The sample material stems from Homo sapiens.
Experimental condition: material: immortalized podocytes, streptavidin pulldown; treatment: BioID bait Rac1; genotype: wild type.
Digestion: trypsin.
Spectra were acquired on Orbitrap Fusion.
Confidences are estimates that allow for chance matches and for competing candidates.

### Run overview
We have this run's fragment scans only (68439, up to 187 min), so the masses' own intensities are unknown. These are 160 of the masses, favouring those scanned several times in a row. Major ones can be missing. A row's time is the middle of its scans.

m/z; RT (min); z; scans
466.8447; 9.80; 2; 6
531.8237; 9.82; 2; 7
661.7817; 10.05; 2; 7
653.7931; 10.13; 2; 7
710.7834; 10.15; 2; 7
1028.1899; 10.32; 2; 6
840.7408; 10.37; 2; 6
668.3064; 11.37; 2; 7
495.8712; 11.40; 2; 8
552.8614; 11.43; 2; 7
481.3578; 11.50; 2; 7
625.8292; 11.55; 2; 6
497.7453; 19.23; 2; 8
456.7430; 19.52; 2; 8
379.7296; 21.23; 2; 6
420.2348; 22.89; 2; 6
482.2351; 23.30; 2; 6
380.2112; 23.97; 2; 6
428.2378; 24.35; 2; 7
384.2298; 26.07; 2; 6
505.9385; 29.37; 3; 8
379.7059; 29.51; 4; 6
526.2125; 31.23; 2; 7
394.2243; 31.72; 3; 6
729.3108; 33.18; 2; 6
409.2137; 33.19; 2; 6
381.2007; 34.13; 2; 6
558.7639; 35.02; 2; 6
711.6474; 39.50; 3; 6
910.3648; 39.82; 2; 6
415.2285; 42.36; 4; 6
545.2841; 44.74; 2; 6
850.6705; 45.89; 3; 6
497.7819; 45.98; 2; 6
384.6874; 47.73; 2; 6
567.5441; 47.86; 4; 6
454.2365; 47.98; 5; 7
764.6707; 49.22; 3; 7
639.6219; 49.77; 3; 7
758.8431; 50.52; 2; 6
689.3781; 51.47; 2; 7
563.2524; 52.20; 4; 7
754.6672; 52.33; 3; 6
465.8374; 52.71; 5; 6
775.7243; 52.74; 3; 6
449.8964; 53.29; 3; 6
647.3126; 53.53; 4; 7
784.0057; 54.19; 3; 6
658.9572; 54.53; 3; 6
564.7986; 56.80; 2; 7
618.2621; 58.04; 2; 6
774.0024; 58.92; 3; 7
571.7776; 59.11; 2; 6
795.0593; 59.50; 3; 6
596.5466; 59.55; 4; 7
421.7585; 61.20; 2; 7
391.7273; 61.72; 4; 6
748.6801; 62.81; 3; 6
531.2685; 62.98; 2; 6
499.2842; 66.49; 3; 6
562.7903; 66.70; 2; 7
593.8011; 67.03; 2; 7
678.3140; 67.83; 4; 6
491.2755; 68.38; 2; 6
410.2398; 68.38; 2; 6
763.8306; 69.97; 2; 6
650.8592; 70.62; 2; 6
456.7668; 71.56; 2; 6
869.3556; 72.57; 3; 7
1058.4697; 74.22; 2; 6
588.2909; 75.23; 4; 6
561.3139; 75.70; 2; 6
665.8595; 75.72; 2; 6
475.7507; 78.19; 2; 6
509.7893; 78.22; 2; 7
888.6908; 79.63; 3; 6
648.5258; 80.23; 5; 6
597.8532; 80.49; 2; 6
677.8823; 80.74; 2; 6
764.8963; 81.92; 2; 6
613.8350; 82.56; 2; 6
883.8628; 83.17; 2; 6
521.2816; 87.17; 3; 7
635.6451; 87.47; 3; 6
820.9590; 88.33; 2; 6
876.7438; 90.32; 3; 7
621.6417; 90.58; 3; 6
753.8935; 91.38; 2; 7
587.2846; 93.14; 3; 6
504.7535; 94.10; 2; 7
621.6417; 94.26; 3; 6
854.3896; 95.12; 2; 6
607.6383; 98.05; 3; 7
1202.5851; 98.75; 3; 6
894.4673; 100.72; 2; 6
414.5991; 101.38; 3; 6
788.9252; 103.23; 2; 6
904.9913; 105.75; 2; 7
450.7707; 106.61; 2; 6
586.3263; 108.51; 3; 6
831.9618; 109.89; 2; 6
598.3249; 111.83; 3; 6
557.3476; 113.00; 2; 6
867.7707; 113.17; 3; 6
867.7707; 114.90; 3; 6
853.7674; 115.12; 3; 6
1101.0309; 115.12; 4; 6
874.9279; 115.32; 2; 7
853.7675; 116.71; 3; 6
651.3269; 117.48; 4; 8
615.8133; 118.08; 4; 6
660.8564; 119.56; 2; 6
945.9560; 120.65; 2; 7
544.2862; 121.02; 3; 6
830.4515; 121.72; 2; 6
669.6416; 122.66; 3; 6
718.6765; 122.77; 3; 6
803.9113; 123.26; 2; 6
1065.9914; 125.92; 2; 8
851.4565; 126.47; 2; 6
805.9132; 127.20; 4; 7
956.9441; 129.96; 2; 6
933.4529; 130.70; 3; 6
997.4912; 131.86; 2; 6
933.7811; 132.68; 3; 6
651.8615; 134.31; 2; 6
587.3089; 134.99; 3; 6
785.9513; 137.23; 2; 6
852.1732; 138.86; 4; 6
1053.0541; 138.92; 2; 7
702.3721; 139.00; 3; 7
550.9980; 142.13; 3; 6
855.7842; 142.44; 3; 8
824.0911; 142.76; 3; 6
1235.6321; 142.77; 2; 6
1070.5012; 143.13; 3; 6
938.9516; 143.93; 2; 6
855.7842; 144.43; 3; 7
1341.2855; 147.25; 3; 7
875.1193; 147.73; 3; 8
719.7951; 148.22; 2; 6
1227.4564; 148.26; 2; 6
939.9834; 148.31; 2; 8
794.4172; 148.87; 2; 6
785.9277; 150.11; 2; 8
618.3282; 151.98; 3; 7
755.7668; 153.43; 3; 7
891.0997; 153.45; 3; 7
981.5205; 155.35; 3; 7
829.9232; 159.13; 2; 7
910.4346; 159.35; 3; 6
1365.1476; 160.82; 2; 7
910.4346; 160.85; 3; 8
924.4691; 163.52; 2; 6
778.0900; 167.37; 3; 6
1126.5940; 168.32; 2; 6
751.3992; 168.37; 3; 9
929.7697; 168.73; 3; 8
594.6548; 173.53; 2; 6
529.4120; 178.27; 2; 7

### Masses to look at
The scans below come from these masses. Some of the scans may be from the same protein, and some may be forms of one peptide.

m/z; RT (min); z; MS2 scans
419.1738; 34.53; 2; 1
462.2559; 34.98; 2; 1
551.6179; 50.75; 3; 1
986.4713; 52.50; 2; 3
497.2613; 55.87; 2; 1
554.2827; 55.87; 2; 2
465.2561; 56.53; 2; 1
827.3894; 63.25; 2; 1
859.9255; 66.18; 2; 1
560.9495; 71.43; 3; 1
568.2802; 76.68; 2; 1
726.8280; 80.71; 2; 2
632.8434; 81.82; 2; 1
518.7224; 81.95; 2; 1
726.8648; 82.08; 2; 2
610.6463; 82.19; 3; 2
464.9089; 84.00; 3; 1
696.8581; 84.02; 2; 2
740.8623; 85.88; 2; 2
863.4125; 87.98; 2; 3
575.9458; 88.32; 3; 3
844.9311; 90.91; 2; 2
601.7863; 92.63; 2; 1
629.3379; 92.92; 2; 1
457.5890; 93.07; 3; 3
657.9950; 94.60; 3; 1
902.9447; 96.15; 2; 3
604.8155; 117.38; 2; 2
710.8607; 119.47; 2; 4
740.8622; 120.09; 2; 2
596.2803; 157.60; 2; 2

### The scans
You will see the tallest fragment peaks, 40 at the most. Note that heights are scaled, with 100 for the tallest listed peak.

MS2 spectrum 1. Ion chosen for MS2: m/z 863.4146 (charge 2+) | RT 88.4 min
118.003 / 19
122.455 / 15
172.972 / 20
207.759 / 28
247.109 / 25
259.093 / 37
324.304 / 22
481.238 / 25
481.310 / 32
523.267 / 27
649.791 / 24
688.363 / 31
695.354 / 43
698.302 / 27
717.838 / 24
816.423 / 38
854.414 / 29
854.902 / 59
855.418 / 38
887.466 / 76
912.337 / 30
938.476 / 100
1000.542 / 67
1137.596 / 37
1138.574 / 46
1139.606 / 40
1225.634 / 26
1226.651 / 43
Best candidate: C[Carboxymethyl]LENAHLAQALEAER
Reliability: good, 90%
Protein: Myosin phosphatase Rho-interacting protein (MPRIP, Q6WCQ1)
Fragment matches:
a2: 247.109
y6: 688.363
y7: 816.423
parent-H2O(2+): 854.414
parent-NH3(2+): 854.902
y8: 887.466
y9: 1000.542
y10: 1137.596

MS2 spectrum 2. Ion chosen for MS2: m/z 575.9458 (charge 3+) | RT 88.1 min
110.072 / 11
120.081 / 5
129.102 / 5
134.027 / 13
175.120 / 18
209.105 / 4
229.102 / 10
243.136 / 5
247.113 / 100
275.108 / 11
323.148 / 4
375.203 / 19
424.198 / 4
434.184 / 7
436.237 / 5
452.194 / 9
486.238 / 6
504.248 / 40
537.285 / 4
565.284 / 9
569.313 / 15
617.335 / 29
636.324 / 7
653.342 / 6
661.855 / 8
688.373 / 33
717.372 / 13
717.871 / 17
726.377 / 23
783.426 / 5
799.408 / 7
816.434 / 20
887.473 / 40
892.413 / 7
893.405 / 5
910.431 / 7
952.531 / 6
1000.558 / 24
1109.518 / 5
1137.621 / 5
Same neutral mass as scan 1, in a different charge state and at about the same time. Shared peaks include that scan's y6, y7, y8, y9 and y10.
Best candidate: C[Carboxymethyl]LENAHLAQALEAER
Reliability: firm, 99%
Protein: Myosin phosphatase Rho-interacting protein (MPRIP, Q6WCQ1)
Fragment matches:
imm H: 110.072
a1: 134.027
y1: 175.120
int. AH: 209.105
int. LE: 243.136
a2: 247.113
b2: 275.108
y3: 375.203
int. NAHL: 436.237
int. ENAH: 452.194
y4-H2O: 486.238
y4: 504.248
y10(2+): 569.313
y5: 617.335
y12-NH3(2+): 653.342
y12(2+): 661.855
y6: 688.373
y13-H2O(2+): 717.372
y13-H2O(2+) iso1: 717.871
y13(2+): 726.377
y7-NH3: 799.408
y7: 816.434
y8: 887.473
b8-H2O: 892.413
b8: 910.431
y9: 1000.558
b10: 1109.518
y10: 1137.621

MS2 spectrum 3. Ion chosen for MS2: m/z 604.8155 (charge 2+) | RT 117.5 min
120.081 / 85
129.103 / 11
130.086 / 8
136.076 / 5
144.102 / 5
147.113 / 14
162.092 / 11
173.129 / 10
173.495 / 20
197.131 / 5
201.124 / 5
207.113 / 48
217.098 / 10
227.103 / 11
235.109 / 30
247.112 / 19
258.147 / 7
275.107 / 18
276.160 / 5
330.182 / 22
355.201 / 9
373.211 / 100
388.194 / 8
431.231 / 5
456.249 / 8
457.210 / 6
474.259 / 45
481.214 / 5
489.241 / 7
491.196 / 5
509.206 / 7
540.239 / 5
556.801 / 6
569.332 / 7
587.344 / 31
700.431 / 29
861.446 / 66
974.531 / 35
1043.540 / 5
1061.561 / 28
Best candidate: FSLC[Carboxymethyl]ILTPEK
Reliability: firm, 99%
Protein: Myosin phosphatase Rho-interacting protein (MPRIP, Q6WCQ1)
Fragment matches:
imm F: 120.081
y1-H2O: 129.103
y1-NH3: 130.086
y1: 147.113
int. SL-CO: 173.129
int. SL: 201.124
a2: 207.113
b2-H2O: 217.098
int. PE: 227.103
b2: 235.109
int. LC[Carboxymethyl]-CO: 247.112
y2-H2O: 258.147
int. LC[Carboxymethyl]: 275.107
y2: 276.160
b3-H2O: 330.182
y3-H2O: 355.201
y3: 373.211
int. LC[Carboxymethyl]I: 388.194
y7(2+): 431.231
y4-H2O: 456.249
y4: 474.259
a4: 481.214
int. C[Carboxymethyl]ILT: 489.241
b4-H2O: 491.196
b4: 509.206
y5-H2O: 569.332
y5: 587.344
y6: 700.431
y7: 861.446
y8: 974.531
y9-H2O: 1043.540
y9: 1061.561

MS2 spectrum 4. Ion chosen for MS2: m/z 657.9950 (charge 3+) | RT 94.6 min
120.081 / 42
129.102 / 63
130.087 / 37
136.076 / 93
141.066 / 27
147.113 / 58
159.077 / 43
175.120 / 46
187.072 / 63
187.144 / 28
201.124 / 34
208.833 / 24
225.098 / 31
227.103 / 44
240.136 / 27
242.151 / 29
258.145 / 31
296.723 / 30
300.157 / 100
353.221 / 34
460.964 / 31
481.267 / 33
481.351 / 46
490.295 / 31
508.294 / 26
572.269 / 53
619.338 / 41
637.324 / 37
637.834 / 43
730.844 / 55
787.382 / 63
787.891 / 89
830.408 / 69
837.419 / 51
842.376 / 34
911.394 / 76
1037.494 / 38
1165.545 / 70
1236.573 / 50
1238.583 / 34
Best candidate: ADLVISHAGAGSC[Carboxymethyl]LETLEK
Reliability: firm, 99%
Protein: UDP-N-acetylglucosamine transferase subunit ALG13 (ALG13, Q9NP73)
Fragment matches:
y1-H2O: 129.102
y1-NH3: 130.087
y1: 147.113
a2: 159.077
b2: 187.072
y2-H2O: 258.145
b3: 300.157
y4: 490.295
y5: 619.338
y14(2+): 730.844
y15(2+): 787.382
y15(2+) iso1: 787.891
y9: 1037.494
y11: 1165.545
y12: 1236.573

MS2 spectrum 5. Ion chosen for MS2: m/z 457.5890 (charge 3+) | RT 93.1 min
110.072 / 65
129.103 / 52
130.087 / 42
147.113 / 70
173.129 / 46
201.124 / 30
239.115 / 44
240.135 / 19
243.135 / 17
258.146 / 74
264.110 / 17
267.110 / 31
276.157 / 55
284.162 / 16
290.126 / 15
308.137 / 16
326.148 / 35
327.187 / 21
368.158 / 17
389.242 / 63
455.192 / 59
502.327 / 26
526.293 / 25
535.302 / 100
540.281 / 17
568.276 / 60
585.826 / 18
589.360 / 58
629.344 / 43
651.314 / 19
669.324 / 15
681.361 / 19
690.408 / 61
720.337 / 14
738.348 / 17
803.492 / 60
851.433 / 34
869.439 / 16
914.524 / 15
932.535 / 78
Best candidate: LSTHELTSLLEK
Reliability: firm, 99%
Protein: Myosin phosphatase Rho-interacting protein (MPRIP, Q6WCQ1)
Fragment matches:
imm H: 110.072
y1-H2O: 129.103
y1-NH3: 130.087
y1: 147.113
a2: 173.129
b2: 201.124
int. TH: 239.115
int. EL: 243.135
y2-H2O: 258.146
int. HE: 267.110
y2: 276.157
b3-H2O: 284.162
int. STH-H2O: 308.137
int. STH: 326.148
int. THE: 368.158
y3: 389.242
int. STHE: 455.192
y4: 502.327
y9-H2O(2+): 526.293
y9(2+): 535.302
a5: 540.281
b5: 568.276
y10(2+): 585.826
y5: 589.360
y11(2+): 629.344
b6: 681.361
y6: 690.408
y7: 803.492
b8-H2O: 851.433
b8: 869.439
y8-H2O: 914.524
y8: 932.535

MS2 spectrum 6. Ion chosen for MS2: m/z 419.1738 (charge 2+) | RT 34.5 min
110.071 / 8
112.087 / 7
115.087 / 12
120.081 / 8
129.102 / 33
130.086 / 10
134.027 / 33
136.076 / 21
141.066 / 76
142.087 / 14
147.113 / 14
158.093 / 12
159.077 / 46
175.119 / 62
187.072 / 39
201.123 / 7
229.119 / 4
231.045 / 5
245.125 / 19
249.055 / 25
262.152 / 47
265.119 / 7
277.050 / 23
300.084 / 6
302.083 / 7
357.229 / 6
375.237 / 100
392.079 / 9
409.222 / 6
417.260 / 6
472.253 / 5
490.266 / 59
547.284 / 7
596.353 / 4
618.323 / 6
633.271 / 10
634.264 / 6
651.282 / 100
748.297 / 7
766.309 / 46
Best candidate: ADC[Carboxymethyl]DISR
Reliability: firm, 99%
Protein: Myosin phosphatase Rho-interacting protein (MPRIP, Q6WCQ1)
Fragment matches:
imm R-NH3: 112.087
y1-NH3: 158.093
a2: 159.077
y1: 175.119
b2: 187.072
int. IS: 201.123
int. DI: 229.119
y2-NH3: 245.125
int. DC[Carboxymethyl]-CO: 249.055
y2: 262.152
int. DC[Carboxymethyl]: 277.050
y3-H2O: 357.229
y3: 375.237
int. DC[Carboxymethyl]D: 392.079
y4-H2O: 472.253
y4: 490.266
y5-H2O: 633.271
y5: 651.282
y6-H2O: 748.297
y6: 766.309

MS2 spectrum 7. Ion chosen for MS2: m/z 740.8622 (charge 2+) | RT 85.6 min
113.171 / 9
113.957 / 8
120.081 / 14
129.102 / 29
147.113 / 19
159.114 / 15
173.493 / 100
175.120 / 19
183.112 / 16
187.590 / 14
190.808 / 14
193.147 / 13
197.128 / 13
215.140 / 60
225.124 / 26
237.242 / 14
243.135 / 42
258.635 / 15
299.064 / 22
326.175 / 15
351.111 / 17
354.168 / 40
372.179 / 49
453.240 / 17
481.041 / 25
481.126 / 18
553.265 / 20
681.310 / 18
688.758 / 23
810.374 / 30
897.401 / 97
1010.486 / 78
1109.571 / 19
Best candidate: ELEVLSEQYS[Formyl]QK
Reliability: good, 85%
Other candidates: another sequence or form (speculative, 15%)
Protein: Myosin phosphatase Rho-interacting protein (MPRIP, Q6WCQ1)
Fragment matches:
y1-H2O: 129.102
y1: 147.113
a2: 215.140
b2-H2O: 225.124
b2: 243.135
b3-H2O: 354.168
b3: 372.179
b4-H2O: 453.240
y4: 553.265
y6: 810.374
y7: 897.401
y8: 1010.486

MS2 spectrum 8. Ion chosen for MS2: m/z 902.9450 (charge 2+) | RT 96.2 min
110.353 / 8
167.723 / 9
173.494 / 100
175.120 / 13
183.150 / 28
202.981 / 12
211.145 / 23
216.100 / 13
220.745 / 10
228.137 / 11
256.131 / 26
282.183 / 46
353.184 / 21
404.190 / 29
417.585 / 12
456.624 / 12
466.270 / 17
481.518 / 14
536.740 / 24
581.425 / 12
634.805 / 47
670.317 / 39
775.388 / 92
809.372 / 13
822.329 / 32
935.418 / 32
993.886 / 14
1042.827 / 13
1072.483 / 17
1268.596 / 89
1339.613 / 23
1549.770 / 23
Best candidate: [Formyl]-QVPIAPVHLSSEDGGDR
Reliability: good, 90%
Protein: Myosin phosphatase Rho-interacting protein (MPRIP, Q6WCQ1)
Fragment matches:
y1: 175.120
int. PI-CO: 183.150
int. PI: 211.145
a2: 228.137
b2: 256.131
int. PIA: 282.183
b3: 353.184
y4: 404.190
b4: 466.270
y10(2+): 536.740
y12(2+): 634.805
y13(2+): 670.317
y15(2+): 775.388
y8: 822.329
y9: 935.418
y12: 1268.596
y15: 1549.770

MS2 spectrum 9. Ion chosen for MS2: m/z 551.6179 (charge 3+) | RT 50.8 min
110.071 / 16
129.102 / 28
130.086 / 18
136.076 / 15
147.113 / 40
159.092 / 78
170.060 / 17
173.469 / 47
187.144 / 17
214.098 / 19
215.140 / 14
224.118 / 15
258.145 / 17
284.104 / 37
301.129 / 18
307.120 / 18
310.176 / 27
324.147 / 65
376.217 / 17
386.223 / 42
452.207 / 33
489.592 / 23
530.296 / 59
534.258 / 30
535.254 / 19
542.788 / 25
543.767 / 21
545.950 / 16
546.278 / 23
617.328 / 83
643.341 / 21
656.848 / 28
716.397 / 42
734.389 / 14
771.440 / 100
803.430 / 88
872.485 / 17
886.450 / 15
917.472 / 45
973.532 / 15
Best candidate: WHQVETTPLREEK
Reliability: firm, 99%
Protein: Myosin phosphatase Rho-interacting protein (MPRIP, Q6WCQ1)
Fragment matches:
imm H: 110.071
y1-H2O: 129.102
y1-NH3: 130.086
y1: 147.113
imm W: 159.092
y2-H2O: 258.145
b2: 324.147
y6(2+): 386.223
b3: 452.207
y12(3+): 489.592
y9-H2O(2+): 542.788
parent-NH3(3+): 545.950
y11-NH3(2+): 656.848
y6: 771.440
y7: 872.485
y8: 973.532
Probable second peptide in the scan: WNSVSPASAGK [z=2] - b2 301.129, y6 530.296, y7 617.328, y8 716.397, y9 803.430, y10 917.472

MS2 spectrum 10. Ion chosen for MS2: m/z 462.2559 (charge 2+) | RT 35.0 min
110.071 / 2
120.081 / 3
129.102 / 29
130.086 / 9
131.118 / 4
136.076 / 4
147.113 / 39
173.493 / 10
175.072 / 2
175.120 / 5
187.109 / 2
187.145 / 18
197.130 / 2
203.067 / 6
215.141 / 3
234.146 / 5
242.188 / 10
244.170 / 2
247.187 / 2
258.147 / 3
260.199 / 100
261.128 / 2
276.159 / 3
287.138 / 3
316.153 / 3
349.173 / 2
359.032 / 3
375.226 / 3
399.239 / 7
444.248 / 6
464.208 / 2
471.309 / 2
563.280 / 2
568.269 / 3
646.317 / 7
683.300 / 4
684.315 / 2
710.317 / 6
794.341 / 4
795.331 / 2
Best candidate: none found

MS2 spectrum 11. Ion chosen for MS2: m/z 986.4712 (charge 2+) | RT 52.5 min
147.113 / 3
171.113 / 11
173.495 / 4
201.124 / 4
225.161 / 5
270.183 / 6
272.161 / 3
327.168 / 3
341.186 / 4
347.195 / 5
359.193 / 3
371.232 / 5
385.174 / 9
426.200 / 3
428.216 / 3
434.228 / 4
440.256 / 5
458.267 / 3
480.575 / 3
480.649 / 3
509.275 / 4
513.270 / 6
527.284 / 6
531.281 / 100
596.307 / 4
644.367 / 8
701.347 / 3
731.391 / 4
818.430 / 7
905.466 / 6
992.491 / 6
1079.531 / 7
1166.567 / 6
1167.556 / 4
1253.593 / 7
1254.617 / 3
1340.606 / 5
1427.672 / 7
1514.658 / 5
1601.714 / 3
Best candidate: VAVTSSSSSSSSSSSIPSAEK
Reliability: firm, 99%
Protein: Myosin phosphatase Rho-interacting protein (MPRIP, Q6WCQ1)
Fragment matches:
y1: 147.113
b2: 171.113
int. VT: 201.124
b3: 270.183
int. AVT: 272.161
y3: 347.195
int. AVTS: 359.193
b4: 371.232
int. PSAE: 385.174
y4: 434.228
b5-H2O: 440.256
b5: 458.267
y5-H2O: 513.270
b6-H2O: 527.284
y5: 531.281
y6: 644.367
b8-H2O: 701.347
y7: 731.391
y8: 818.430
y9: 905.466
y10: 992.491
y11: 1079.531
y12: 1166.567
y13: 1253.593
y14: 1340.606
y15: 1427.672
y17: 1601.714

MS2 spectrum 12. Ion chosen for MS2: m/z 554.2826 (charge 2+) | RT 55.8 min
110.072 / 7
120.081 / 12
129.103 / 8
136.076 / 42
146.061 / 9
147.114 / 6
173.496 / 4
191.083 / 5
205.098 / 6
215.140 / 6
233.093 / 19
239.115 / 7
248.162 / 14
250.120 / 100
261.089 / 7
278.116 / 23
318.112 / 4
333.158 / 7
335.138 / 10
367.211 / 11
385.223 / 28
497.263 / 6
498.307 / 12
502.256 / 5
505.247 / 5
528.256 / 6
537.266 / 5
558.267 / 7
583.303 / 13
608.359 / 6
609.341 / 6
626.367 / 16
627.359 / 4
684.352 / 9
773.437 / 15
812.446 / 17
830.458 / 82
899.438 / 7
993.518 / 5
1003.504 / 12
Best candidate: NYGFQIHTK
Reliability: firm, 99%
Protein: Myosin phosphatase Rho-interacting protein (MPRIP, Q6WCQ1) (or a close relative)
Fragment matches:
imm H: 110.072
imm F: 120.081
y1-H2O: 129.103
imm Y: 136.076
y1: 147.114
int. GF: 205.098
int. HT: 239.115
y2: 248.162
a2: 250.120
b2-NH3: 261.089
b2: 278.116
b3-NH3: 318.112
int. GFQ: 333.158
b3: 335.138
y3-H2O: 367.211
y3: 385.223
y8(2+): 497.263
y4: 498.307
y5-H2O: 608.359
y5-NH3: 609.341
y5: 626.367
y6: 773.437
y7-H2O: 812.446
y7: 830.458
y8: 993.518

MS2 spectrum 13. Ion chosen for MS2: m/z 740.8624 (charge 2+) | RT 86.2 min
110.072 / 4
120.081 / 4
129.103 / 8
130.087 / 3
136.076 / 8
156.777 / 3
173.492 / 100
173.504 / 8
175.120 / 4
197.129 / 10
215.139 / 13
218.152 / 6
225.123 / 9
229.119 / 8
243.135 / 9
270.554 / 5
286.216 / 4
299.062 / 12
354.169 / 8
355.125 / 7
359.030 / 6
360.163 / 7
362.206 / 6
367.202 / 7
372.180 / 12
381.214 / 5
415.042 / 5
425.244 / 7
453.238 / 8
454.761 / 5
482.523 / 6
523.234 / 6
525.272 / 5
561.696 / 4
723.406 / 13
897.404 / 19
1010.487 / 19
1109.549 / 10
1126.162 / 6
The same precursor as scan 7. A modification may sit on another residue here, which would move the fragments between the two sites. Shared peaks include scan 7's b2, b3, y7 and y8.
Best candidate: ELEVLS[Formyl]EQYSQK
Reliability: good, 85%
Other candidates: another sequence or form (speculative, 15%)
Protein: Myosin phosphatase Rho-interacting protein (MPRIP, Q6WCQ1)
Fragment matches:
y1-H2O: 129.103
y1-NH3: 130.087
imm Y: 136.076
a2: 215.139
b2-H2O: 225.123
b2: 243.135
b3-H2O: 354.169
y3: 362.206
b3: 372.180
b4-H2O: 453.238
y4: 525.272
y7: 897.404
y8: 1010.487
y9: 1109.549

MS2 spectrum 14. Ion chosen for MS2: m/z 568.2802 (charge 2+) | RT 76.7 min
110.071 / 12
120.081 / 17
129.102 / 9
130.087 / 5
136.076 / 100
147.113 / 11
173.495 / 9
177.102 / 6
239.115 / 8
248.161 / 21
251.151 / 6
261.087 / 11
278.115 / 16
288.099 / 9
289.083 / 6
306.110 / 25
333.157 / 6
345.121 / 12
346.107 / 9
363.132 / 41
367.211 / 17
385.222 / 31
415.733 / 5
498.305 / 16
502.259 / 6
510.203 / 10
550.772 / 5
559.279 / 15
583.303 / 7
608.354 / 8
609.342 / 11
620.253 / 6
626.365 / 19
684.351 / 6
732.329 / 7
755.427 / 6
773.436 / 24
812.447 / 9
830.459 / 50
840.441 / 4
Compared with scan 12, this peptide measures about 28.00 Da heavier. The peaks in common include that scan's y1, y2, y3, y4, y5, y6 and y7. Shifted by that mass: that scan's b2 to 306.110, b3 to 363.132.
Best candidate: [Formyl]-NYGFQIHTK
Reliability: good, 85%
Other candidates: another sequence or form (speculative, 15%)
Protein: Myosin phosphatase Rho-interacting protein (MPRIP, Q6WCQ1) (or a close relative)
Fragment matches:
imm H: 110.071
imm F: 120.081
y1-H2O: 129.102
y1-NH3: 130.087
imm Y: 136.076
y1: 147.113
int. HT: 239.115
y2: 248.161
int. IH: 251.151
a2: 278.115
b2-H2O: 288.099
b2-NH3: 289.083
b2: 306.110
int. GFQ: 333.157
b3-H2O: 345.121
b3-NH3: 346.107
b3: 363.132
y3-H2O: 367.211
y3: 385.222
y7(2+): 415.733
y4: 498.305
b4: 510.203
parent-H2O(2+): 559.279
y5-H2O: 608.354
y5-NH3: 609.342
b5-H2O: 620.253
y5: 626.365
y6-H2O: 755.427
y6: 773.436
y7-H2O: 812.447
y7: 830.459

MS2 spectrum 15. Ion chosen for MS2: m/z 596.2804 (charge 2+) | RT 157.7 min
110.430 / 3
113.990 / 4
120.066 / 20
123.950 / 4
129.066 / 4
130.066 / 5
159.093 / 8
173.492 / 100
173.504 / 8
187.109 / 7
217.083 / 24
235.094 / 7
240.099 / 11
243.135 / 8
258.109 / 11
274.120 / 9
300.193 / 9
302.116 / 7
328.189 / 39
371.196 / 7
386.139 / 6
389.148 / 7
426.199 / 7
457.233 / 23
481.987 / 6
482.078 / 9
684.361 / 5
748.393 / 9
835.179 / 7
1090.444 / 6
Best candidate: [Formyl]-SVIEQVSWDT
Reliability: fair, 80%
Other candidates: another sequence or form (speculative, 20%)
Protein: Myosin phosphatase Rho-interacting protein (MPRIP, Q6WCQ1), if the peptide is right
Fragment matches:
y1: 120.066
imm W: 159.093
a2: 187.109
y2-H2O: 217.083
y2: 235.094
a3: 300.193
b3: 328.189
int. IEQ: 371.196
int. SWD: 389.148
b4: 457.233
b6: 684.361

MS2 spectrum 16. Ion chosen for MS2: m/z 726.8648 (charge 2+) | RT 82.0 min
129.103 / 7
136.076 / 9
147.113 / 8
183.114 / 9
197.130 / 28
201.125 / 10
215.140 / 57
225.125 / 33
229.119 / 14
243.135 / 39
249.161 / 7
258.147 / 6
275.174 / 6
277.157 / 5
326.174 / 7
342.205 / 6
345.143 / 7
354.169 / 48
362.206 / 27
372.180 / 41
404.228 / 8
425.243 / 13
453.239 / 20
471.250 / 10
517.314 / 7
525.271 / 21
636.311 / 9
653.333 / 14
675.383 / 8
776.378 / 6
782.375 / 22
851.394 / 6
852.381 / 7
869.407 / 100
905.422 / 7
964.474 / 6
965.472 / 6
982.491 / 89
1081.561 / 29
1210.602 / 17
Against scan 7, this peptide measures about 27.99 Da lighter. The peaks in common include scan 7's b2, b3 and y1. Moved by the same mass: that scan's y4 to 525.271, y6 to 782.375, y7 to 869.407, y8 to 982.491.
Best candidate: ELEVLSEQYSQK
Reliability: firm, 99%
Protein: Myosin phosphatase Rho-interacting protein (MPRIP, Q6WCQ1)
Fragment matches:
y1-H2O: 129.103
imm Y: 136.076
y1: 147.113
int. LS-H2O: 183.114
int. LS: 201.125
a2: 215.140
b2-H2O: 225.125
int. EV: 229.119
b2: 243.135
y2-NH3: 258.147
y2: 275.174
int. LEV: 342.205
int. SEQ: 345.143
b3-H2O: 354.169
y3: 362.206
b3: 372.180
b4-H2O: 453.239
b4: 471.250
y4: 525.271
y5: 653.333
y6: 782.375
y7-H2O: 851.394
y7-NH3: 852.381
y7: 869.407
y8-H2O: 964.474
y8-NH3: 965.472
y8: 982.491
y9: 1081.561
y10: 1210.602

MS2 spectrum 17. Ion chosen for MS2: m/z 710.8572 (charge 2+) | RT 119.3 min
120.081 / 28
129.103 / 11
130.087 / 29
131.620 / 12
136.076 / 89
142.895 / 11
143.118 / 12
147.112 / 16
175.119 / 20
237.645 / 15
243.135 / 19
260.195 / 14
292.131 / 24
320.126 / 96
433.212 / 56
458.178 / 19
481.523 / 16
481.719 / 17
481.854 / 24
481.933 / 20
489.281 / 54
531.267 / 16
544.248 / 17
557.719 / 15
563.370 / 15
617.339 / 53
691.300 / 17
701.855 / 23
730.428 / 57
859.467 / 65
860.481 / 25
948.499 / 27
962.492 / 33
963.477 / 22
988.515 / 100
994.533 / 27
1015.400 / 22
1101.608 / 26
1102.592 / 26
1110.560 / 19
Best candidate: [Formyl]-QYLEELQSVQR
Reliability: good, 90%
Protein: Myosin phosphatase Rho-interacting protein (MPRIP, Q6WCQ1)
Fragment matches:
imm Y: 136.076
y1: 175.119
int. LE: 243.135
a2: 292.131
b2: 320.126
b3: 433.212
y4: 489.281
b4-H2O: 544.248
y5: 617.339
b5: 691.300
parent-H2O(2+): 701.855
y6: 730.428
y7: 859.467
y8: 988.515
y9: 1101.608

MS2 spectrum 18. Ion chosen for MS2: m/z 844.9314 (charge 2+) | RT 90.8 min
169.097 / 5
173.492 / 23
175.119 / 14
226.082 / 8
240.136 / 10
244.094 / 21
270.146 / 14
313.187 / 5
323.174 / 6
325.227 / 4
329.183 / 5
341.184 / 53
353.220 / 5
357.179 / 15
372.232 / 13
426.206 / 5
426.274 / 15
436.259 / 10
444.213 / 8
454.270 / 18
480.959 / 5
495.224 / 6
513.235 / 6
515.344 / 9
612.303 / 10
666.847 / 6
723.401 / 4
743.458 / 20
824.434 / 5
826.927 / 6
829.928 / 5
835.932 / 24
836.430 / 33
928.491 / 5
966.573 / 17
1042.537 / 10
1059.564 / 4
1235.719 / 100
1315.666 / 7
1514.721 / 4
Best candidate: [Formyl]-SQISSVNSDVEALRR
Reliability: good, 85%
Other candidates: S[Formyl]QISSVNSDVEALRR (speculative, 5%)
Protein: Myosin phosphatase Rho-interacting protein (MPRIP, Q6WCQ1)
Fragment matches under the best match:
y1: 175.119
b2-H2O: 226.082
b2: 244.094
a3: 329.183
b3: 357.179
b4-H2O: 426.206
b4: 444.213
b5-H2O: 513.235
y4: 515.344
b6-H2O: 612.303
y12(2+): 666.847
y13(2+): 723.401
y6: 743.458
parent-H2O(2+): 835.932
parent-NH3(2+): 836.430
y8-NH3: 928.491
y9-NH3: 1042.537
y9: 1059.564
y12-NH3: 1315.666
b14: 1514.721

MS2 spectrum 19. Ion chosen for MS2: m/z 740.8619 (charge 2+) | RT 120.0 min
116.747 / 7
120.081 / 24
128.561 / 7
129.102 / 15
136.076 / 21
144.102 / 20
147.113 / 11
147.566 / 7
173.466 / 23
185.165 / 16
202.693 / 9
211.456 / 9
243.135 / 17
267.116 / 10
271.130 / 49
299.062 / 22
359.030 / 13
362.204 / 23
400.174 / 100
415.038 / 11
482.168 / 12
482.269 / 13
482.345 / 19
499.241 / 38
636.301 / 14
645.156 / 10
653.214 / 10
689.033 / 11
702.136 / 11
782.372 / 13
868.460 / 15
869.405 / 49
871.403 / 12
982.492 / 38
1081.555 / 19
Compared with scan 16, the neutral mass is about 27.99 Da heavier. Recurring here: that scan's y1, y3, y6, y7, y8 and y9. Shifted by that mass: that scan's b2 to 271.130, b3 to 400.174, b4 to 499.241.
Best candidate: [Formyl]-ELEVLSEQYSQK
Reliability: good, 90%
Protein: Myosin phosphatase Rho-interacting protein (MPRIP, Q6WCQ1)
Fragment matches:
y1-H2O: 129.102
imm Y: 136.076
y1: 147.113
a2: 243.135
b2: 271.130
y3: 362.204
b3: 400.174
b4: 499.241
y5-NH3: 636.301
y6: 782.372
y7: 869.405
y8: 982.492
y9: 1081.555

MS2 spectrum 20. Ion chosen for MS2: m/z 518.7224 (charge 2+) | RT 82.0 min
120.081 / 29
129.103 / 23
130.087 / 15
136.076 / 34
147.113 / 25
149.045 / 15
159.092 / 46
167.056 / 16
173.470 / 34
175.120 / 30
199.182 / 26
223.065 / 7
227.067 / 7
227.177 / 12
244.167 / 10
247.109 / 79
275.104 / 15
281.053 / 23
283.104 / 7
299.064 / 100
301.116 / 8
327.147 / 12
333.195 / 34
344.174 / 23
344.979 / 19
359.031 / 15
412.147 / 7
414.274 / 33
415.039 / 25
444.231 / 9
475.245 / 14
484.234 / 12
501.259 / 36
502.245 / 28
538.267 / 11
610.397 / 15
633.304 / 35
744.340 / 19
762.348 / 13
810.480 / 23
Best candidate: [Gln->pyro-Glu]-QYEDGQWK
Reliability: firm, 99%
Protein: Myosin phosphatase Rho-interacting protein (MPRIP, Q6WCQ1)
Fragment matches:
y1-H2O: 129.103
y1-NH3: 130.087
imm Y: 136.076
y1: 147.113
imm W: 159.092
a2: 247.109
b2: 275.104
int. DGQ: 301.116
y2: 333.195
y3-NH3: 444.231
y5: 633.304
y6-H2O: 744.340
y6: 762.348

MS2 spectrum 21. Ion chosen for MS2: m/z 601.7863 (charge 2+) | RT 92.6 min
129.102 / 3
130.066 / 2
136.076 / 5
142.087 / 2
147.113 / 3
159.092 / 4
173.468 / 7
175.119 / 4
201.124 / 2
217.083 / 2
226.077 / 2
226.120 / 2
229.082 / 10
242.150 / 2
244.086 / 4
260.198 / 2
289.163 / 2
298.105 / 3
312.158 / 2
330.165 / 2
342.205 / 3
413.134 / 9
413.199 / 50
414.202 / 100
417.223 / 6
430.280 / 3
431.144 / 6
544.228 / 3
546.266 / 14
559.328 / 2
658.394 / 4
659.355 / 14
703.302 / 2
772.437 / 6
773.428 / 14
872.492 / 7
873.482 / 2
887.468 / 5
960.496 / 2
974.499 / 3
Best candidate: [Formyl]-EASDLLEQNR
Reliability: good, 85%
Other candidates: another sequence or form (speculative, 15%)
Protein: Myosin phosphatase Rho-interacting protein (MPRIP, Q6WCQ1)
Fragment matches:
y1: 175.119
b2: 229.082
y2: 289.163
b3-H2O: 298.105
int. DLL: 342.205
b4-H2O: 413.134
y3: 417.223
b4: 431.144
b5: 544.228
y4: 546.266
y5: 659.355
y6: 772.437
y7: 887.468
y8: 974.499

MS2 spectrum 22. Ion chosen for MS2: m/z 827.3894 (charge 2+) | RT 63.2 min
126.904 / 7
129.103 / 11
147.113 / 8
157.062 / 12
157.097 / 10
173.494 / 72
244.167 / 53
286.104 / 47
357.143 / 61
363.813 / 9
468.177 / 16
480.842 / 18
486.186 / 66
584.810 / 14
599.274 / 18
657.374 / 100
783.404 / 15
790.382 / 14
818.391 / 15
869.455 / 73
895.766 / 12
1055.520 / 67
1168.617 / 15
Best candidate: [Formyl]-QEAELGEPDPEQKR
Reliability: good, 90%
Protein: Myosin phosphatase Rho-interacting protein (MPRIP, Q6WCQ1)
Fragment matches:
b1: 157.062
b2: 286.104
b3: 357.143
b4-H2O: 468.177
b4: 486.186
y10(2+): 584.810
b5: 599.274
y5: 657.374
parent-H2O(2+): 818.391
y7: 869.455
y9: 1055.520
y10: 1168.617

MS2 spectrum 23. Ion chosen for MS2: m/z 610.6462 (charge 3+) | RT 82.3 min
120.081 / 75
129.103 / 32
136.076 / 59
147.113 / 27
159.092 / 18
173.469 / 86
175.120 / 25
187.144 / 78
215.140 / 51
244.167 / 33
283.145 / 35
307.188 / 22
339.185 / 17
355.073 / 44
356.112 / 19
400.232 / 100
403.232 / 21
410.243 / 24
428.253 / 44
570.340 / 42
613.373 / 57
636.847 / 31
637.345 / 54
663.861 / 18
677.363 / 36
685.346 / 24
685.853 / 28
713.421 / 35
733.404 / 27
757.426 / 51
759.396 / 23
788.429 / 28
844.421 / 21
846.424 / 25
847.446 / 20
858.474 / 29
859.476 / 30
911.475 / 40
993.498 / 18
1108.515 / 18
Best candidate: TLLTGDGGGEATGSPLAQGK
Reliability: good, 90%
Protein: Myosin phosphatase Rho-interacting protein (MPRIP, Q6WCQ1)
Fragment matches:
y1-H2O: 129.103
y1: 147.113
a2: 187.144
b2: 215.140
y6(2+): 307.188
y4: 403.232
int. PLAQ: 410.243
y6: 613.373
y8: 757.426
y9: 858.474
y9 iso1: 859.476

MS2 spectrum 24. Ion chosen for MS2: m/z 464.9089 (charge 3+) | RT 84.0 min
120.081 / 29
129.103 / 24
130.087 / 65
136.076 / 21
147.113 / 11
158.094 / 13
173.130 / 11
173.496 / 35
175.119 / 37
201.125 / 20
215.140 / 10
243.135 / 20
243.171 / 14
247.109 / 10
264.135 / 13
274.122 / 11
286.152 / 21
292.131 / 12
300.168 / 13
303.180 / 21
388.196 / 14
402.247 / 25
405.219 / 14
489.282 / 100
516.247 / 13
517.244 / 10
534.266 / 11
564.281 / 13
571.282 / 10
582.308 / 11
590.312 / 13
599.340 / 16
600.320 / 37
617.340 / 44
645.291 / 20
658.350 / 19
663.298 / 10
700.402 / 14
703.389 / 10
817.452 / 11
Against scan 17, this peptide measures about 27.99 Da lighter. Shared peaks include that scan's y1, y4 and y5. Shifted by that mass: scan 17's b2 to 292.131, b3 to 405.219, b5 to 663.298.
Best candidate: QYLEELQSVQR
Reliability: firm, 99%
Protein: Myosin phosphatase Rho-interacting protein (MPRIP, Q6WCQ1)
Fragment matches:
imm Y: 136.076
y1-NH3: 158.094
y1: 175.119
int. LE-CO: 215.140
int. LE: 243.135
a2: 264.135
b2-H2O: 274.122
y2-NH3: 286.152
b2: 292.131
y5-H2O(2+): 300.168
y2: 303.180
y3: 402.247
b3: 405.219
y4: 489.282
b4-H2O: 516.247
b4: 534.266
y5-NH3: 600.320
y5: 617.340
b5-H2O: 645.291
b5: 663.298

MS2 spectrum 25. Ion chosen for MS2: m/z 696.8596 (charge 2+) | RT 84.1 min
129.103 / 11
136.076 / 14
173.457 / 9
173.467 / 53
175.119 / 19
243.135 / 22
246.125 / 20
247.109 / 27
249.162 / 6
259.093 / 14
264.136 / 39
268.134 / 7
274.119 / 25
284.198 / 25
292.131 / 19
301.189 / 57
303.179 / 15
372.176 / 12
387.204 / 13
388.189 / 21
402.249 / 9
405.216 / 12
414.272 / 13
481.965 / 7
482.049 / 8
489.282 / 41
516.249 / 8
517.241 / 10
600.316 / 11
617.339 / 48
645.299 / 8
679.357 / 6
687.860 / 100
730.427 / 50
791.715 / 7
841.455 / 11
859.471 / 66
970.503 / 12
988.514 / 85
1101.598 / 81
The same neutral mass as scan 24, in a different charge state and at about the same time. The peaks in common include that scan's b2, b3, y1, y2, y3, y4 and y5.
Best candidate: QYLEELQSVQR
Reliability: firm, 99%
Protein: Myosin phosphatase Rho-interacting protein (MPRIP, Q6WCQ1)
Fragment matches:
imm Y: 136.076
y1: 175.119
int. LE: 243.135
int. EE: 259.093
a2: 264.136
b2-H2O: 274.119
b2: 292.131
y2: 303.179
int. LEE: 372.176
b3-H2O: 387.204
b3-NH3: 388.189
y3: 402.249
b3: 405.216
y4: 489.282
b4-H2O: 516.249
y5-NH3: 600.316
y5: 617.339
b5-H2O: 645.299
parent-H2O(2+): 687.860
y6: 730.427
y7-H2O: 841.455
y7: 859.471
y8-H2O: 970.503
y8: 988.514
y9: 1101.598

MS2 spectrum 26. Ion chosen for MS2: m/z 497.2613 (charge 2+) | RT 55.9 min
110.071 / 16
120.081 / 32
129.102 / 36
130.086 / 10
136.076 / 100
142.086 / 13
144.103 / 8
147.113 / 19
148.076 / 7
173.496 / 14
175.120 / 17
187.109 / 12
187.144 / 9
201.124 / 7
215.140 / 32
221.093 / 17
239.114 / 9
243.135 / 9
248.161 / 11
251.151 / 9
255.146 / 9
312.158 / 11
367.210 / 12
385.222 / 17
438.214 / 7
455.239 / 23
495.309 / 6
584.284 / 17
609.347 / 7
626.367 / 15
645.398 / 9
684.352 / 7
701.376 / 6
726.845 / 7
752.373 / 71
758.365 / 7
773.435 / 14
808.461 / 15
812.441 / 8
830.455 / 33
Relative to scan 12, this peptide measures about 114.04 Da lighter. Recurring here: scan 12's y1, y2, y3, y5, y6 and y7. Shifted by that mass: scan 12's b3 to 221.093 (b2 here).
Best candidate: YGFQIHTK
Reliability: firm, 99%
Protein: Myosin phosphatase Rho-interacting protein (MPRIP, Q6WCQ1) (or a close relative)
Fragment matches:
imm H: 110.071
imm F: 120.081
y1-H2O: 129.102
y1-NH3: 130.086
imm Y: 136.076
y1: 147.113
b2: 221.093
int. HT: 239.114
y2: 248.161
int. IH: 251.151
y3-H2O: 367.210
y3: 385.222
y5: 626.367
y6: 773.435
y7-H2O: 812.441
y7: 830.455

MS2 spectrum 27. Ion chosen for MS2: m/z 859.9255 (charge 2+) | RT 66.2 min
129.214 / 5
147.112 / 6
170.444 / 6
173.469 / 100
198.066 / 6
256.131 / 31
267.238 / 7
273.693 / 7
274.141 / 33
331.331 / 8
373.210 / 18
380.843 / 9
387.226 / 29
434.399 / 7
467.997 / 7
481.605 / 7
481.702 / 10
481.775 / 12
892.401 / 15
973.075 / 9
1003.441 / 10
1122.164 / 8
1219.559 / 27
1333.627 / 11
Best candidate: SSVLIAQQTDTSDPEK
Reliability: good, 90%
Protein: Ran GTPase-activating protein 1 (RANGAP1, P46060)
Fragment matches:
y1: 147.112
b3-H2O: 256.131
b3: 274.141
y3: 373.210
b4: 387.226
y8: 892.401
y9-NH3: 1003.441
y11: 1219.559

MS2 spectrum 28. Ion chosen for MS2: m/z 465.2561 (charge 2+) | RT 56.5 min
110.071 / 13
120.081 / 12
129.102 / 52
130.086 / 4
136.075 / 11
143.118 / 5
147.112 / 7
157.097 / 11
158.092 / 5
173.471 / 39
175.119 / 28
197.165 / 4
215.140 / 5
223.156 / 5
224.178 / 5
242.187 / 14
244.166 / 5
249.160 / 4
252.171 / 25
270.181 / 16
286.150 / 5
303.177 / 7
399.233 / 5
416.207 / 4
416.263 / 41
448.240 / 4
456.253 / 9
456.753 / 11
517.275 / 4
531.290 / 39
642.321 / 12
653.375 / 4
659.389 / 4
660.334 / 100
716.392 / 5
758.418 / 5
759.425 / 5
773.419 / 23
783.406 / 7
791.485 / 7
Best candidate: [Formyl]-KIEDLQR
Reliability: fair, 75%
Other candidates: K[Formyl]IEDLQR (speculative, 15%)
Protein: Myosin phosphatase Rho-interacting protein (MPRIP, Q6WCQ1)
Fragment matches under the best match:
a1: 129.102
b1: 157.097
y1-NH3: 158.092
y1: 175.119
a2: 242.187
b2-H2O: 252.171
b2: 270.181
y2-NH3: 286.150
y2: 303.177
y3-NH3: 399.233
y3: 416.263
parent-H2O(2+): 456.253
y4: 531.290
y5-H2O: 642.321
y5: 660.334
y6: 773.419

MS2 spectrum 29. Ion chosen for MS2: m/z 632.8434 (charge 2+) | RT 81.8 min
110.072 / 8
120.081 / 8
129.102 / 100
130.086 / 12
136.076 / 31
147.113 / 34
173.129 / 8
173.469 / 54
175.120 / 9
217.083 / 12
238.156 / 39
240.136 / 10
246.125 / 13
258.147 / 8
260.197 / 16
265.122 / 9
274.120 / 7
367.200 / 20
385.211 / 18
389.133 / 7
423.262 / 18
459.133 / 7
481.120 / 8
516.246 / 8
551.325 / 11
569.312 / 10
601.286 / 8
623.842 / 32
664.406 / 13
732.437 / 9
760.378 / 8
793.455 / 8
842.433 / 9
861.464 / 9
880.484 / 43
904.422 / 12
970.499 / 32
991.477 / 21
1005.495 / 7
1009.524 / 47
Best candidate: [Formyl]-VKESEIQYLK
Reliability: good, 90%
Protein: Myosin phosphatase Rho-interacting protein (MPRIP, Q6WCQ1)
Fragment matches:
y1-H2O: 129.102
y1-NH3: 130.086
imm Y: 136.076
y1: 147.113
int. ES: 217.083
b2-H2O: 238.156
int. KE-H2O: 240.136
int. KE: 258.147
y2: 260.197
b3-H2O: 367.200
b3: 385.211
y3: 423.262
y4: 551.325
y9(2+): 569.312
b5: 601.286
parent-H2O(2+): 623.842
y5: 664.406
y6: 793.455
b7: 842.433
y7: 880.484
b8: 1005.495
y8: 1009.524

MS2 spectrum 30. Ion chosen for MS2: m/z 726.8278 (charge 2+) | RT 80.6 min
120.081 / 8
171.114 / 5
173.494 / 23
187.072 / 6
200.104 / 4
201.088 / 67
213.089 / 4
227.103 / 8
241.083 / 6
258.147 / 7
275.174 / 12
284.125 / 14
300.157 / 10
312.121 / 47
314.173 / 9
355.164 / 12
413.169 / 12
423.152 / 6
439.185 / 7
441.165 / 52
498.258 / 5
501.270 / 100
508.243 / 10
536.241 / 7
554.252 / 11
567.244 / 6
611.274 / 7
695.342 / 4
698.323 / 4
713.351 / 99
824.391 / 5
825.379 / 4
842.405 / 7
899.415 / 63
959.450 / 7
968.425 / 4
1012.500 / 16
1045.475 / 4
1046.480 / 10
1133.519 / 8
Best candidate: [Gln->pyro-Glu]-QEAELGEPDPEQK
Reliability: firm, 99%
Protein: Myosin phosphatase Rho-interacting protein (MPRIP, Q6WCQ1)
Fragment matches:
int. LG: 171.114
int. GE: 187.072
int. EA: 201.088
a2: 213.089
int. EP: 227.103
b2: 241.083
y2-NH3: 258.147
y2: 275.174
a3: 284.125
int. ELG: 300.157
b3: 312.121
int. AEL: 314.173
int. PEQ: 355.164
a4: 413.169
b4-H2O: 423.152
int. EPDP: 439.185
b4: 441.165
y4: 501.270
b5-H2O: 536.241
b5: 554.252
int. PDPEQ: 567.244
b6: 611.274
y6-H2O: 695.342
y6: 713.351
y7-H2O: 824.391
y7: 842.405
y8: 899.415
y9: 1012.500

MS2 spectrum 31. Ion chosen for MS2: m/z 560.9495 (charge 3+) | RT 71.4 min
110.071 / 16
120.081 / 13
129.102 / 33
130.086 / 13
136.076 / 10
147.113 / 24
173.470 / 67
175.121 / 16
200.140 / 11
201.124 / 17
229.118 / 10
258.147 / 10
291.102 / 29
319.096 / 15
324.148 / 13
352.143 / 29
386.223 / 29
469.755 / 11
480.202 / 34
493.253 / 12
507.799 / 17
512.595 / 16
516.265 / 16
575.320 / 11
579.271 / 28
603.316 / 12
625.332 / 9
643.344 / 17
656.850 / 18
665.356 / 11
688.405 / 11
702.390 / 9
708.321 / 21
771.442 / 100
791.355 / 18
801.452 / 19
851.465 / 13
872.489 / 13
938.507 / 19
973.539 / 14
Relative to scan 9, the neutral mass is about 27.99 Da heavier. The peaks in common include scan 9's y1, y6, y6(2+), y7 and y8. Moved by the same mass: scan 9's b2 to 352.143, b3 to 480.202.
Best candidate: [Formyl]-WHQVETTPLREEK
Reliability: good, 90%
Protein: Myosin phosphatase Rho-interacting protein (MPRIP, Q6WCQ1)
Fragment matches:
imm H: 110.071
y1-H2O: 129.102
y1-NH3: 130.086
y1: 147.113
int. VE-CO: 201.124
int. VE: 229.118
y2-H2O: 258.147
a2: 324.148
b2: 352.143
y6(2+): 386.223
b3: 480.202
b4: 579.271
int. PLREE: 625.332
y11-NH3(2+): 656.850
y11(2+): 665.356
b5: 708.321
y6: 771.442
b6-H2O: 791.355
y7: 872.489
y8: 973.539

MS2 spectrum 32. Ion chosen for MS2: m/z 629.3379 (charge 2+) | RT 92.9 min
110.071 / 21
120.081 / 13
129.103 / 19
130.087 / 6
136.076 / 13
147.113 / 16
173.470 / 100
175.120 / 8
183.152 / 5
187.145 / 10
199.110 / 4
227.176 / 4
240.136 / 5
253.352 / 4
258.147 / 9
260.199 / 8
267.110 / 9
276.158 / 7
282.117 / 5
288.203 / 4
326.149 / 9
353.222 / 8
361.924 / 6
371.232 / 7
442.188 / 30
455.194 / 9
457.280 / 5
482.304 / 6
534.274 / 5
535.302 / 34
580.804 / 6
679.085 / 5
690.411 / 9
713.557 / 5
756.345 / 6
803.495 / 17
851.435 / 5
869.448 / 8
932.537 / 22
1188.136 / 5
Relative to scan 5, this peptide measures about 113.08 Da lighter. The peaks in common include that scan's y1, y2, y6, y7, y8 and y9(2+). Moved by the same mass: scan 5's b5 to 455.194 (b4 here).
Best candidate: STHELTSLLEK
Reliability: firm, 99%
Protein: Myosin phosphatase Rho-interacting protein (MPRIP, Q6WCQ1)
Fragment matches:
imm H: 110.071
y1-H2O: 129.103
y1-NH3: 130.087
y1: 147.113
y2-H2O: 258.147
y2: 276.158
b3: 326.149
y3-H2O: 371.232
b4: 455.194
y9(2+): 535.302
y6: 690.411
y7: 803.495
b8-H2O: 851.435
b8: 869.448
y8: 932.537

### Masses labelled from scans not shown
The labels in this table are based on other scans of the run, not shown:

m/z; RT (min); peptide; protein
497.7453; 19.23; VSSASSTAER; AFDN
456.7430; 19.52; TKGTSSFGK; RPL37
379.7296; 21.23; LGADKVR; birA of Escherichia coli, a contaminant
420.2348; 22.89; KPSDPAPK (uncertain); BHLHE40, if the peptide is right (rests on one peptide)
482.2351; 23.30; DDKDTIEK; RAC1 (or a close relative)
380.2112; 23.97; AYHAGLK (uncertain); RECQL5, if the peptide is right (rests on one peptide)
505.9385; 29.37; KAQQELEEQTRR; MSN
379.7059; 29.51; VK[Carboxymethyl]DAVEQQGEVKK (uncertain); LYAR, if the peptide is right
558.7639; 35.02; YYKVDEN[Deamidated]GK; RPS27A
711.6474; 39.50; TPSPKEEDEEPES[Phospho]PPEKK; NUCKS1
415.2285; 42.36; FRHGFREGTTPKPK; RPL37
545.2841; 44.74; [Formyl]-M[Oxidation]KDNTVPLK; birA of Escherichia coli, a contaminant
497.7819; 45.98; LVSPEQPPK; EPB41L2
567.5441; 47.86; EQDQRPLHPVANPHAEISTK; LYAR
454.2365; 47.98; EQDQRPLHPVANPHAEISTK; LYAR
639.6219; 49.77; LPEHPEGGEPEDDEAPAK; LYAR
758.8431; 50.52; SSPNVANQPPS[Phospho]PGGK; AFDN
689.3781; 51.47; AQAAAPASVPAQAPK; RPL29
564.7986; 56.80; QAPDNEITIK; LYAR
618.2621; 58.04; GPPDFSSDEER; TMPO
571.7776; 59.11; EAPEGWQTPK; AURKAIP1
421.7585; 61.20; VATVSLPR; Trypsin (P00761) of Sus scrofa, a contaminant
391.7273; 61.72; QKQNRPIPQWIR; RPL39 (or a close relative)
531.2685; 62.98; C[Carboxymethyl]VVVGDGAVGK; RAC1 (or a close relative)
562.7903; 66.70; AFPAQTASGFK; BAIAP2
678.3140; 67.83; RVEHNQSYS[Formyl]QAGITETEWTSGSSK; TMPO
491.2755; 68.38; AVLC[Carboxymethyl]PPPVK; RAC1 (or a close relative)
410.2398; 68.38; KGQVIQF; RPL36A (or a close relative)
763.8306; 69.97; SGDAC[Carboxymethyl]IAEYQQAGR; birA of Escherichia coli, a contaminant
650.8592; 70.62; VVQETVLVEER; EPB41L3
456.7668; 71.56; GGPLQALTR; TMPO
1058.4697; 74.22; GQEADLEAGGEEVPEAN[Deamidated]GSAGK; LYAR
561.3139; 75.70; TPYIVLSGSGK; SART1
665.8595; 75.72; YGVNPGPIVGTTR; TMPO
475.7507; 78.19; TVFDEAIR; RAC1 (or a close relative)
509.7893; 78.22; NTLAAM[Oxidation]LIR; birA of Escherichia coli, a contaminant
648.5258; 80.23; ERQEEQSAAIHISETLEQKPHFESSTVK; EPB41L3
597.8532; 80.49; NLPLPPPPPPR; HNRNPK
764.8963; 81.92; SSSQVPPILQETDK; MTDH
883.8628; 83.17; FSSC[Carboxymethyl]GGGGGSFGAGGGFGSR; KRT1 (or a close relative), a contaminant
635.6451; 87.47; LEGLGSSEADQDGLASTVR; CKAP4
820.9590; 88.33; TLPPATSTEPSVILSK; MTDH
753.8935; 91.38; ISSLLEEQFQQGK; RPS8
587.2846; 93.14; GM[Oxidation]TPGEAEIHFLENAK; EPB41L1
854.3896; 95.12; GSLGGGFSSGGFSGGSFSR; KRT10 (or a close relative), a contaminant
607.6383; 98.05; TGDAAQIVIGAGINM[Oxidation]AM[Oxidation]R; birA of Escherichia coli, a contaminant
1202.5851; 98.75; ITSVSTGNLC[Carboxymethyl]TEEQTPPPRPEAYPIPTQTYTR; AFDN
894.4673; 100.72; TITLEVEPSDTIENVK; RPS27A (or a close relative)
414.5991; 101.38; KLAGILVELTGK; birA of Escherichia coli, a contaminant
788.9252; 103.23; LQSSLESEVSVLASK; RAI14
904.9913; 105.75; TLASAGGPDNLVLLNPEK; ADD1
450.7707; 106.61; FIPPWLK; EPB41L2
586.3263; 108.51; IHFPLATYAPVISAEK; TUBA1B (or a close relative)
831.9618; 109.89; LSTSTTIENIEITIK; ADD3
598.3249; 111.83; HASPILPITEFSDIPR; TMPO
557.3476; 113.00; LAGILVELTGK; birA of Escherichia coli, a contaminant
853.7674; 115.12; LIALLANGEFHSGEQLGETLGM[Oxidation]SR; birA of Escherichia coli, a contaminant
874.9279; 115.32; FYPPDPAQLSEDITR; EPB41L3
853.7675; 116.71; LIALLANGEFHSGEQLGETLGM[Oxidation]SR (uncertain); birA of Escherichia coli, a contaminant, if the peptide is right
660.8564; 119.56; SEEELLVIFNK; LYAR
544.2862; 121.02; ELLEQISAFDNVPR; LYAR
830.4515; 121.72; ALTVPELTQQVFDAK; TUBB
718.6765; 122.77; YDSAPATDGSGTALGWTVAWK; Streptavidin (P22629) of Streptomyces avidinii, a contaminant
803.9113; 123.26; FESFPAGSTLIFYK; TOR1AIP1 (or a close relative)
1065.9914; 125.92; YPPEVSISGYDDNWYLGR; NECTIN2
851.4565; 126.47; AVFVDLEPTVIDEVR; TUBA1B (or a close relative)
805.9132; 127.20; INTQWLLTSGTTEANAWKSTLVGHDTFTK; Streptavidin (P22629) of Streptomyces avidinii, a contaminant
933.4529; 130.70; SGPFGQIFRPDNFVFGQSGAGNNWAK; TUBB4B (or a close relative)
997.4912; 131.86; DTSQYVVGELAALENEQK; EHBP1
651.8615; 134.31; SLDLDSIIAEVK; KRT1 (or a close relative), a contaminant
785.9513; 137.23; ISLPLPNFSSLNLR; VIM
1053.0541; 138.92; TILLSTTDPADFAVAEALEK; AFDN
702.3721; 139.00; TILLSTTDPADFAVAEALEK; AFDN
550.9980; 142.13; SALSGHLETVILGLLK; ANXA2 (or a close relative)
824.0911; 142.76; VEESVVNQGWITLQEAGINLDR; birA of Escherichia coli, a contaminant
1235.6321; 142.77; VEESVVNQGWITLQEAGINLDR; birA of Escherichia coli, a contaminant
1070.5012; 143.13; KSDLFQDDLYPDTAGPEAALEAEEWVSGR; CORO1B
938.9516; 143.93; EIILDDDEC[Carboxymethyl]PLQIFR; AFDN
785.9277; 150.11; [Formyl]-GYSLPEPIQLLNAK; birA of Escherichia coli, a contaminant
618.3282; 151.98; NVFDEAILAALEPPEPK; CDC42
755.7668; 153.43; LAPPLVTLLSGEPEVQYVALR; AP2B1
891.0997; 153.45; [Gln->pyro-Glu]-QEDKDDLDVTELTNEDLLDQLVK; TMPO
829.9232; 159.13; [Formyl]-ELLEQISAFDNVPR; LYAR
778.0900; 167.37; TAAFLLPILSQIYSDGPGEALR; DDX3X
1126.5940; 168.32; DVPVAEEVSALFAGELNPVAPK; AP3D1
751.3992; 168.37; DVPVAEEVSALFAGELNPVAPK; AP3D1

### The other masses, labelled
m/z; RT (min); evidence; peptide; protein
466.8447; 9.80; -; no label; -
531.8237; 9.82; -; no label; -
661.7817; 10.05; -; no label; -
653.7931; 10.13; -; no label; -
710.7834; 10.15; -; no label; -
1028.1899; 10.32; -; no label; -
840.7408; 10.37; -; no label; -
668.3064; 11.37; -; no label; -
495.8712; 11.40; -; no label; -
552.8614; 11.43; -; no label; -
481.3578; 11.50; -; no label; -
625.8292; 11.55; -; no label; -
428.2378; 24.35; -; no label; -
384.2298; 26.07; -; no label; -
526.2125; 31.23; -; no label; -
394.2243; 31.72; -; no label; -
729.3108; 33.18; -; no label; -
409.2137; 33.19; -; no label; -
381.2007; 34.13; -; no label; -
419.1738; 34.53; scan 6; ADC[Carboxymethyl]DISR; MPRIP
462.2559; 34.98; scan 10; no label; -
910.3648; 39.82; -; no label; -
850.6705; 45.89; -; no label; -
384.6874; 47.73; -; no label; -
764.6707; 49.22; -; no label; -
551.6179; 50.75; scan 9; WHQVETTPLREEK; MPRIP
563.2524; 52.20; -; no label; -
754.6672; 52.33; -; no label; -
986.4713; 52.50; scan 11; VAVTSSSSSSSSSSSIPSAEK; MPRIP
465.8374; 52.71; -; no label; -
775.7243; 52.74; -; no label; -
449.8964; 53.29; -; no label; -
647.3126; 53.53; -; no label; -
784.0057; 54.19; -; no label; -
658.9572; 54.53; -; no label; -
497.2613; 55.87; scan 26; YGFQIHTK; MPRIP (or a close relative)
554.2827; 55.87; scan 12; NYGFQIHTK; MPRIP (or a close relative)
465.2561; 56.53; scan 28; [Formyl]-KIEDLQR (site uncertain); MPRIP
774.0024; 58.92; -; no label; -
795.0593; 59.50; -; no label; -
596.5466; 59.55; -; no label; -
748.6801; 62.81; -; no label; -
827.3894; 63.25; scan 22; [Formyl]-QEAELGEPDPEQKR; MPRIP
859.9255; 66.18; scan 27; SSVLIAQQTDTSDPEK; RANGAP1
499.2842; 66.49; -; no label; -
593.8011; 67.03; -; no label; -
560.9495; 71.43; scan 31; [Formyl]-WHQVETTPLREEK; MPRIP
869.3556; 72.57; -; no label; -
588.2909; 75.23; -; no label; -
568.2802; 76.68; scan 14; [Formyl]-NYGFQIHTK; MPRIP (or a close relative)
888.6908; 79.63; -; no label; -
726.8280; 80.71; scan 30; [Gln->pyro-Glu]-QEAELGEPDPEQK; MPRIP
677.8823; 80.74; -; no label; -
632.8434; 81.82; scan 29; [Formyl]-VKESEIQYLK; MPRIP
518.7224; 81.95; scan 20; [Gln->pyro-Glu]-QYEDGQWK; MPRIP
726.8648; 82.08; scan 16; ELEVLSEQYSQK; MPRIP
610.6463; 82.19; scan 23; TLLTGDGGGEATGSPLAQGK; MPRIP
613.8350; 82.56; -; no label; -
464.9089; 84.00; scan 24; QYLEELQSVQR; MPRIP
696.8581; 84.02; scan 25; QYLEELQSVQR; MPRIP
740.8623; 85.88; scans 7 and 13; ELEVLS[Formyl]EQYSQK; MPRIP
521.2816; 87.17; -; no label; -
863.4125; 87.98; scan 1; C[Carboxymethyl]LENAHLAQALEAER; MPRIP
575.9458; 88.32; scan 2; C[Carboxymethyl]LENAHLAQALEAER; MPRIP
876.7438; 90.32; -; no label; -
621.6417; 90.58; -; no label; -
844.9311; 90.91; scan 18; [Formyl]-SQISSVNSDVEALRR (site uncertain); MPRIP
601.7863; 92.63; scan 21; [Formyl]-EASDLLEQNR; MPRIP
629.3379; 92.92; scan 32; STHELTSLLEK; MPRIP
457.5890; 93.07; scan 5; LSTHELTSLLEK; MPRIP
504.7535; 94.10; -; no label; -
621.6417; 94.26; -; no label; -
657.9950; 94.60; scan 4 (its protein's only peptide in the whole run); ADLVISHAGAGSC[Carboxymethyl]LETLEK; ALG13 (rests on one peptide)
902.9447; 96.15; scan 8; [Formyl]-QVPIAPVHLSSEDGGDR; MPRIP
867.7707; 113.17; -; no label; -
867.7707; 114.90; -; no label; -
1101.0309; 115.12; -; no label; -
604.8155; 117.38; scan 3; FSLC[Carboxymethyl]ILTPEK; MPRIP
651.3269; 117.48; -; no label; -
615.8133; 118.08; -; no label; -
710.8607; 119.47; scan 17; [Formyl]-QYLEELQSVQR; MPRIP
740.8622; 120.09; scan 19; [Formyl]-ELEVLSEQYSQK; MPRIP
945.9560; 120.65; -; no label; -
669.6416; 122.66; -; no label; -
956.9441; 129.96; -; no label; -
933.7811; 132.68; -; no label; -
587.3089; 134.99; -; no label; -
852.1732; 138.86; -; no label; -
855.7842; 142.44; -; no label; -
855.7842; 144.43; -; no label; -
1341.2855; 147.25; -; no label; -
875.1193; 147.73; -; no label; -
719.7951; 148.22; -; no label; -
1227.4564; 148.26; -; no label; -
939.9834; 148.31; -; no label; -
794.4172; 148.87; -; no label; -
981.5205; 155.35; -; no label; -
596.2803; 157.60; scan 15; [Formyl]-SVIEQVSWDT (uncertain); MPRIP, if the peptide is right
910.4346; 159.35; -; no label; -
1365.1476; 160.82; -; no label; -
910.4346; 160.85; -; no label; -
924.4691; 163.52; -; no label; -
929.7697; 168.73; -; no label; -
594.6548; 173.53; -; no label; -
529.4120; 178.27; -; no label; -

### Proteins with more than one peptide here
- Scans 1, 2, 3, 5, 6, 7, 8, 9, 11, 12, 13, 14, 16, 17, 18, 19, 20, 21, 22, 23, 24, 25, 26, 28, 29, 30, 31 and 32: 20 peptides of Myosin phosphatase Rho-interacting protein (MPRIP, Q6WCQ1). These scans cover residues 117-126, 175-195, 397-404, 449-457, 515-528, 640-681, 689-698, 738-744, 793-845, 878-897, 908-917 and 955-961 of its 1025 residues. 2 of the peptides could also come from a close relative. Scan 15 may belong here too.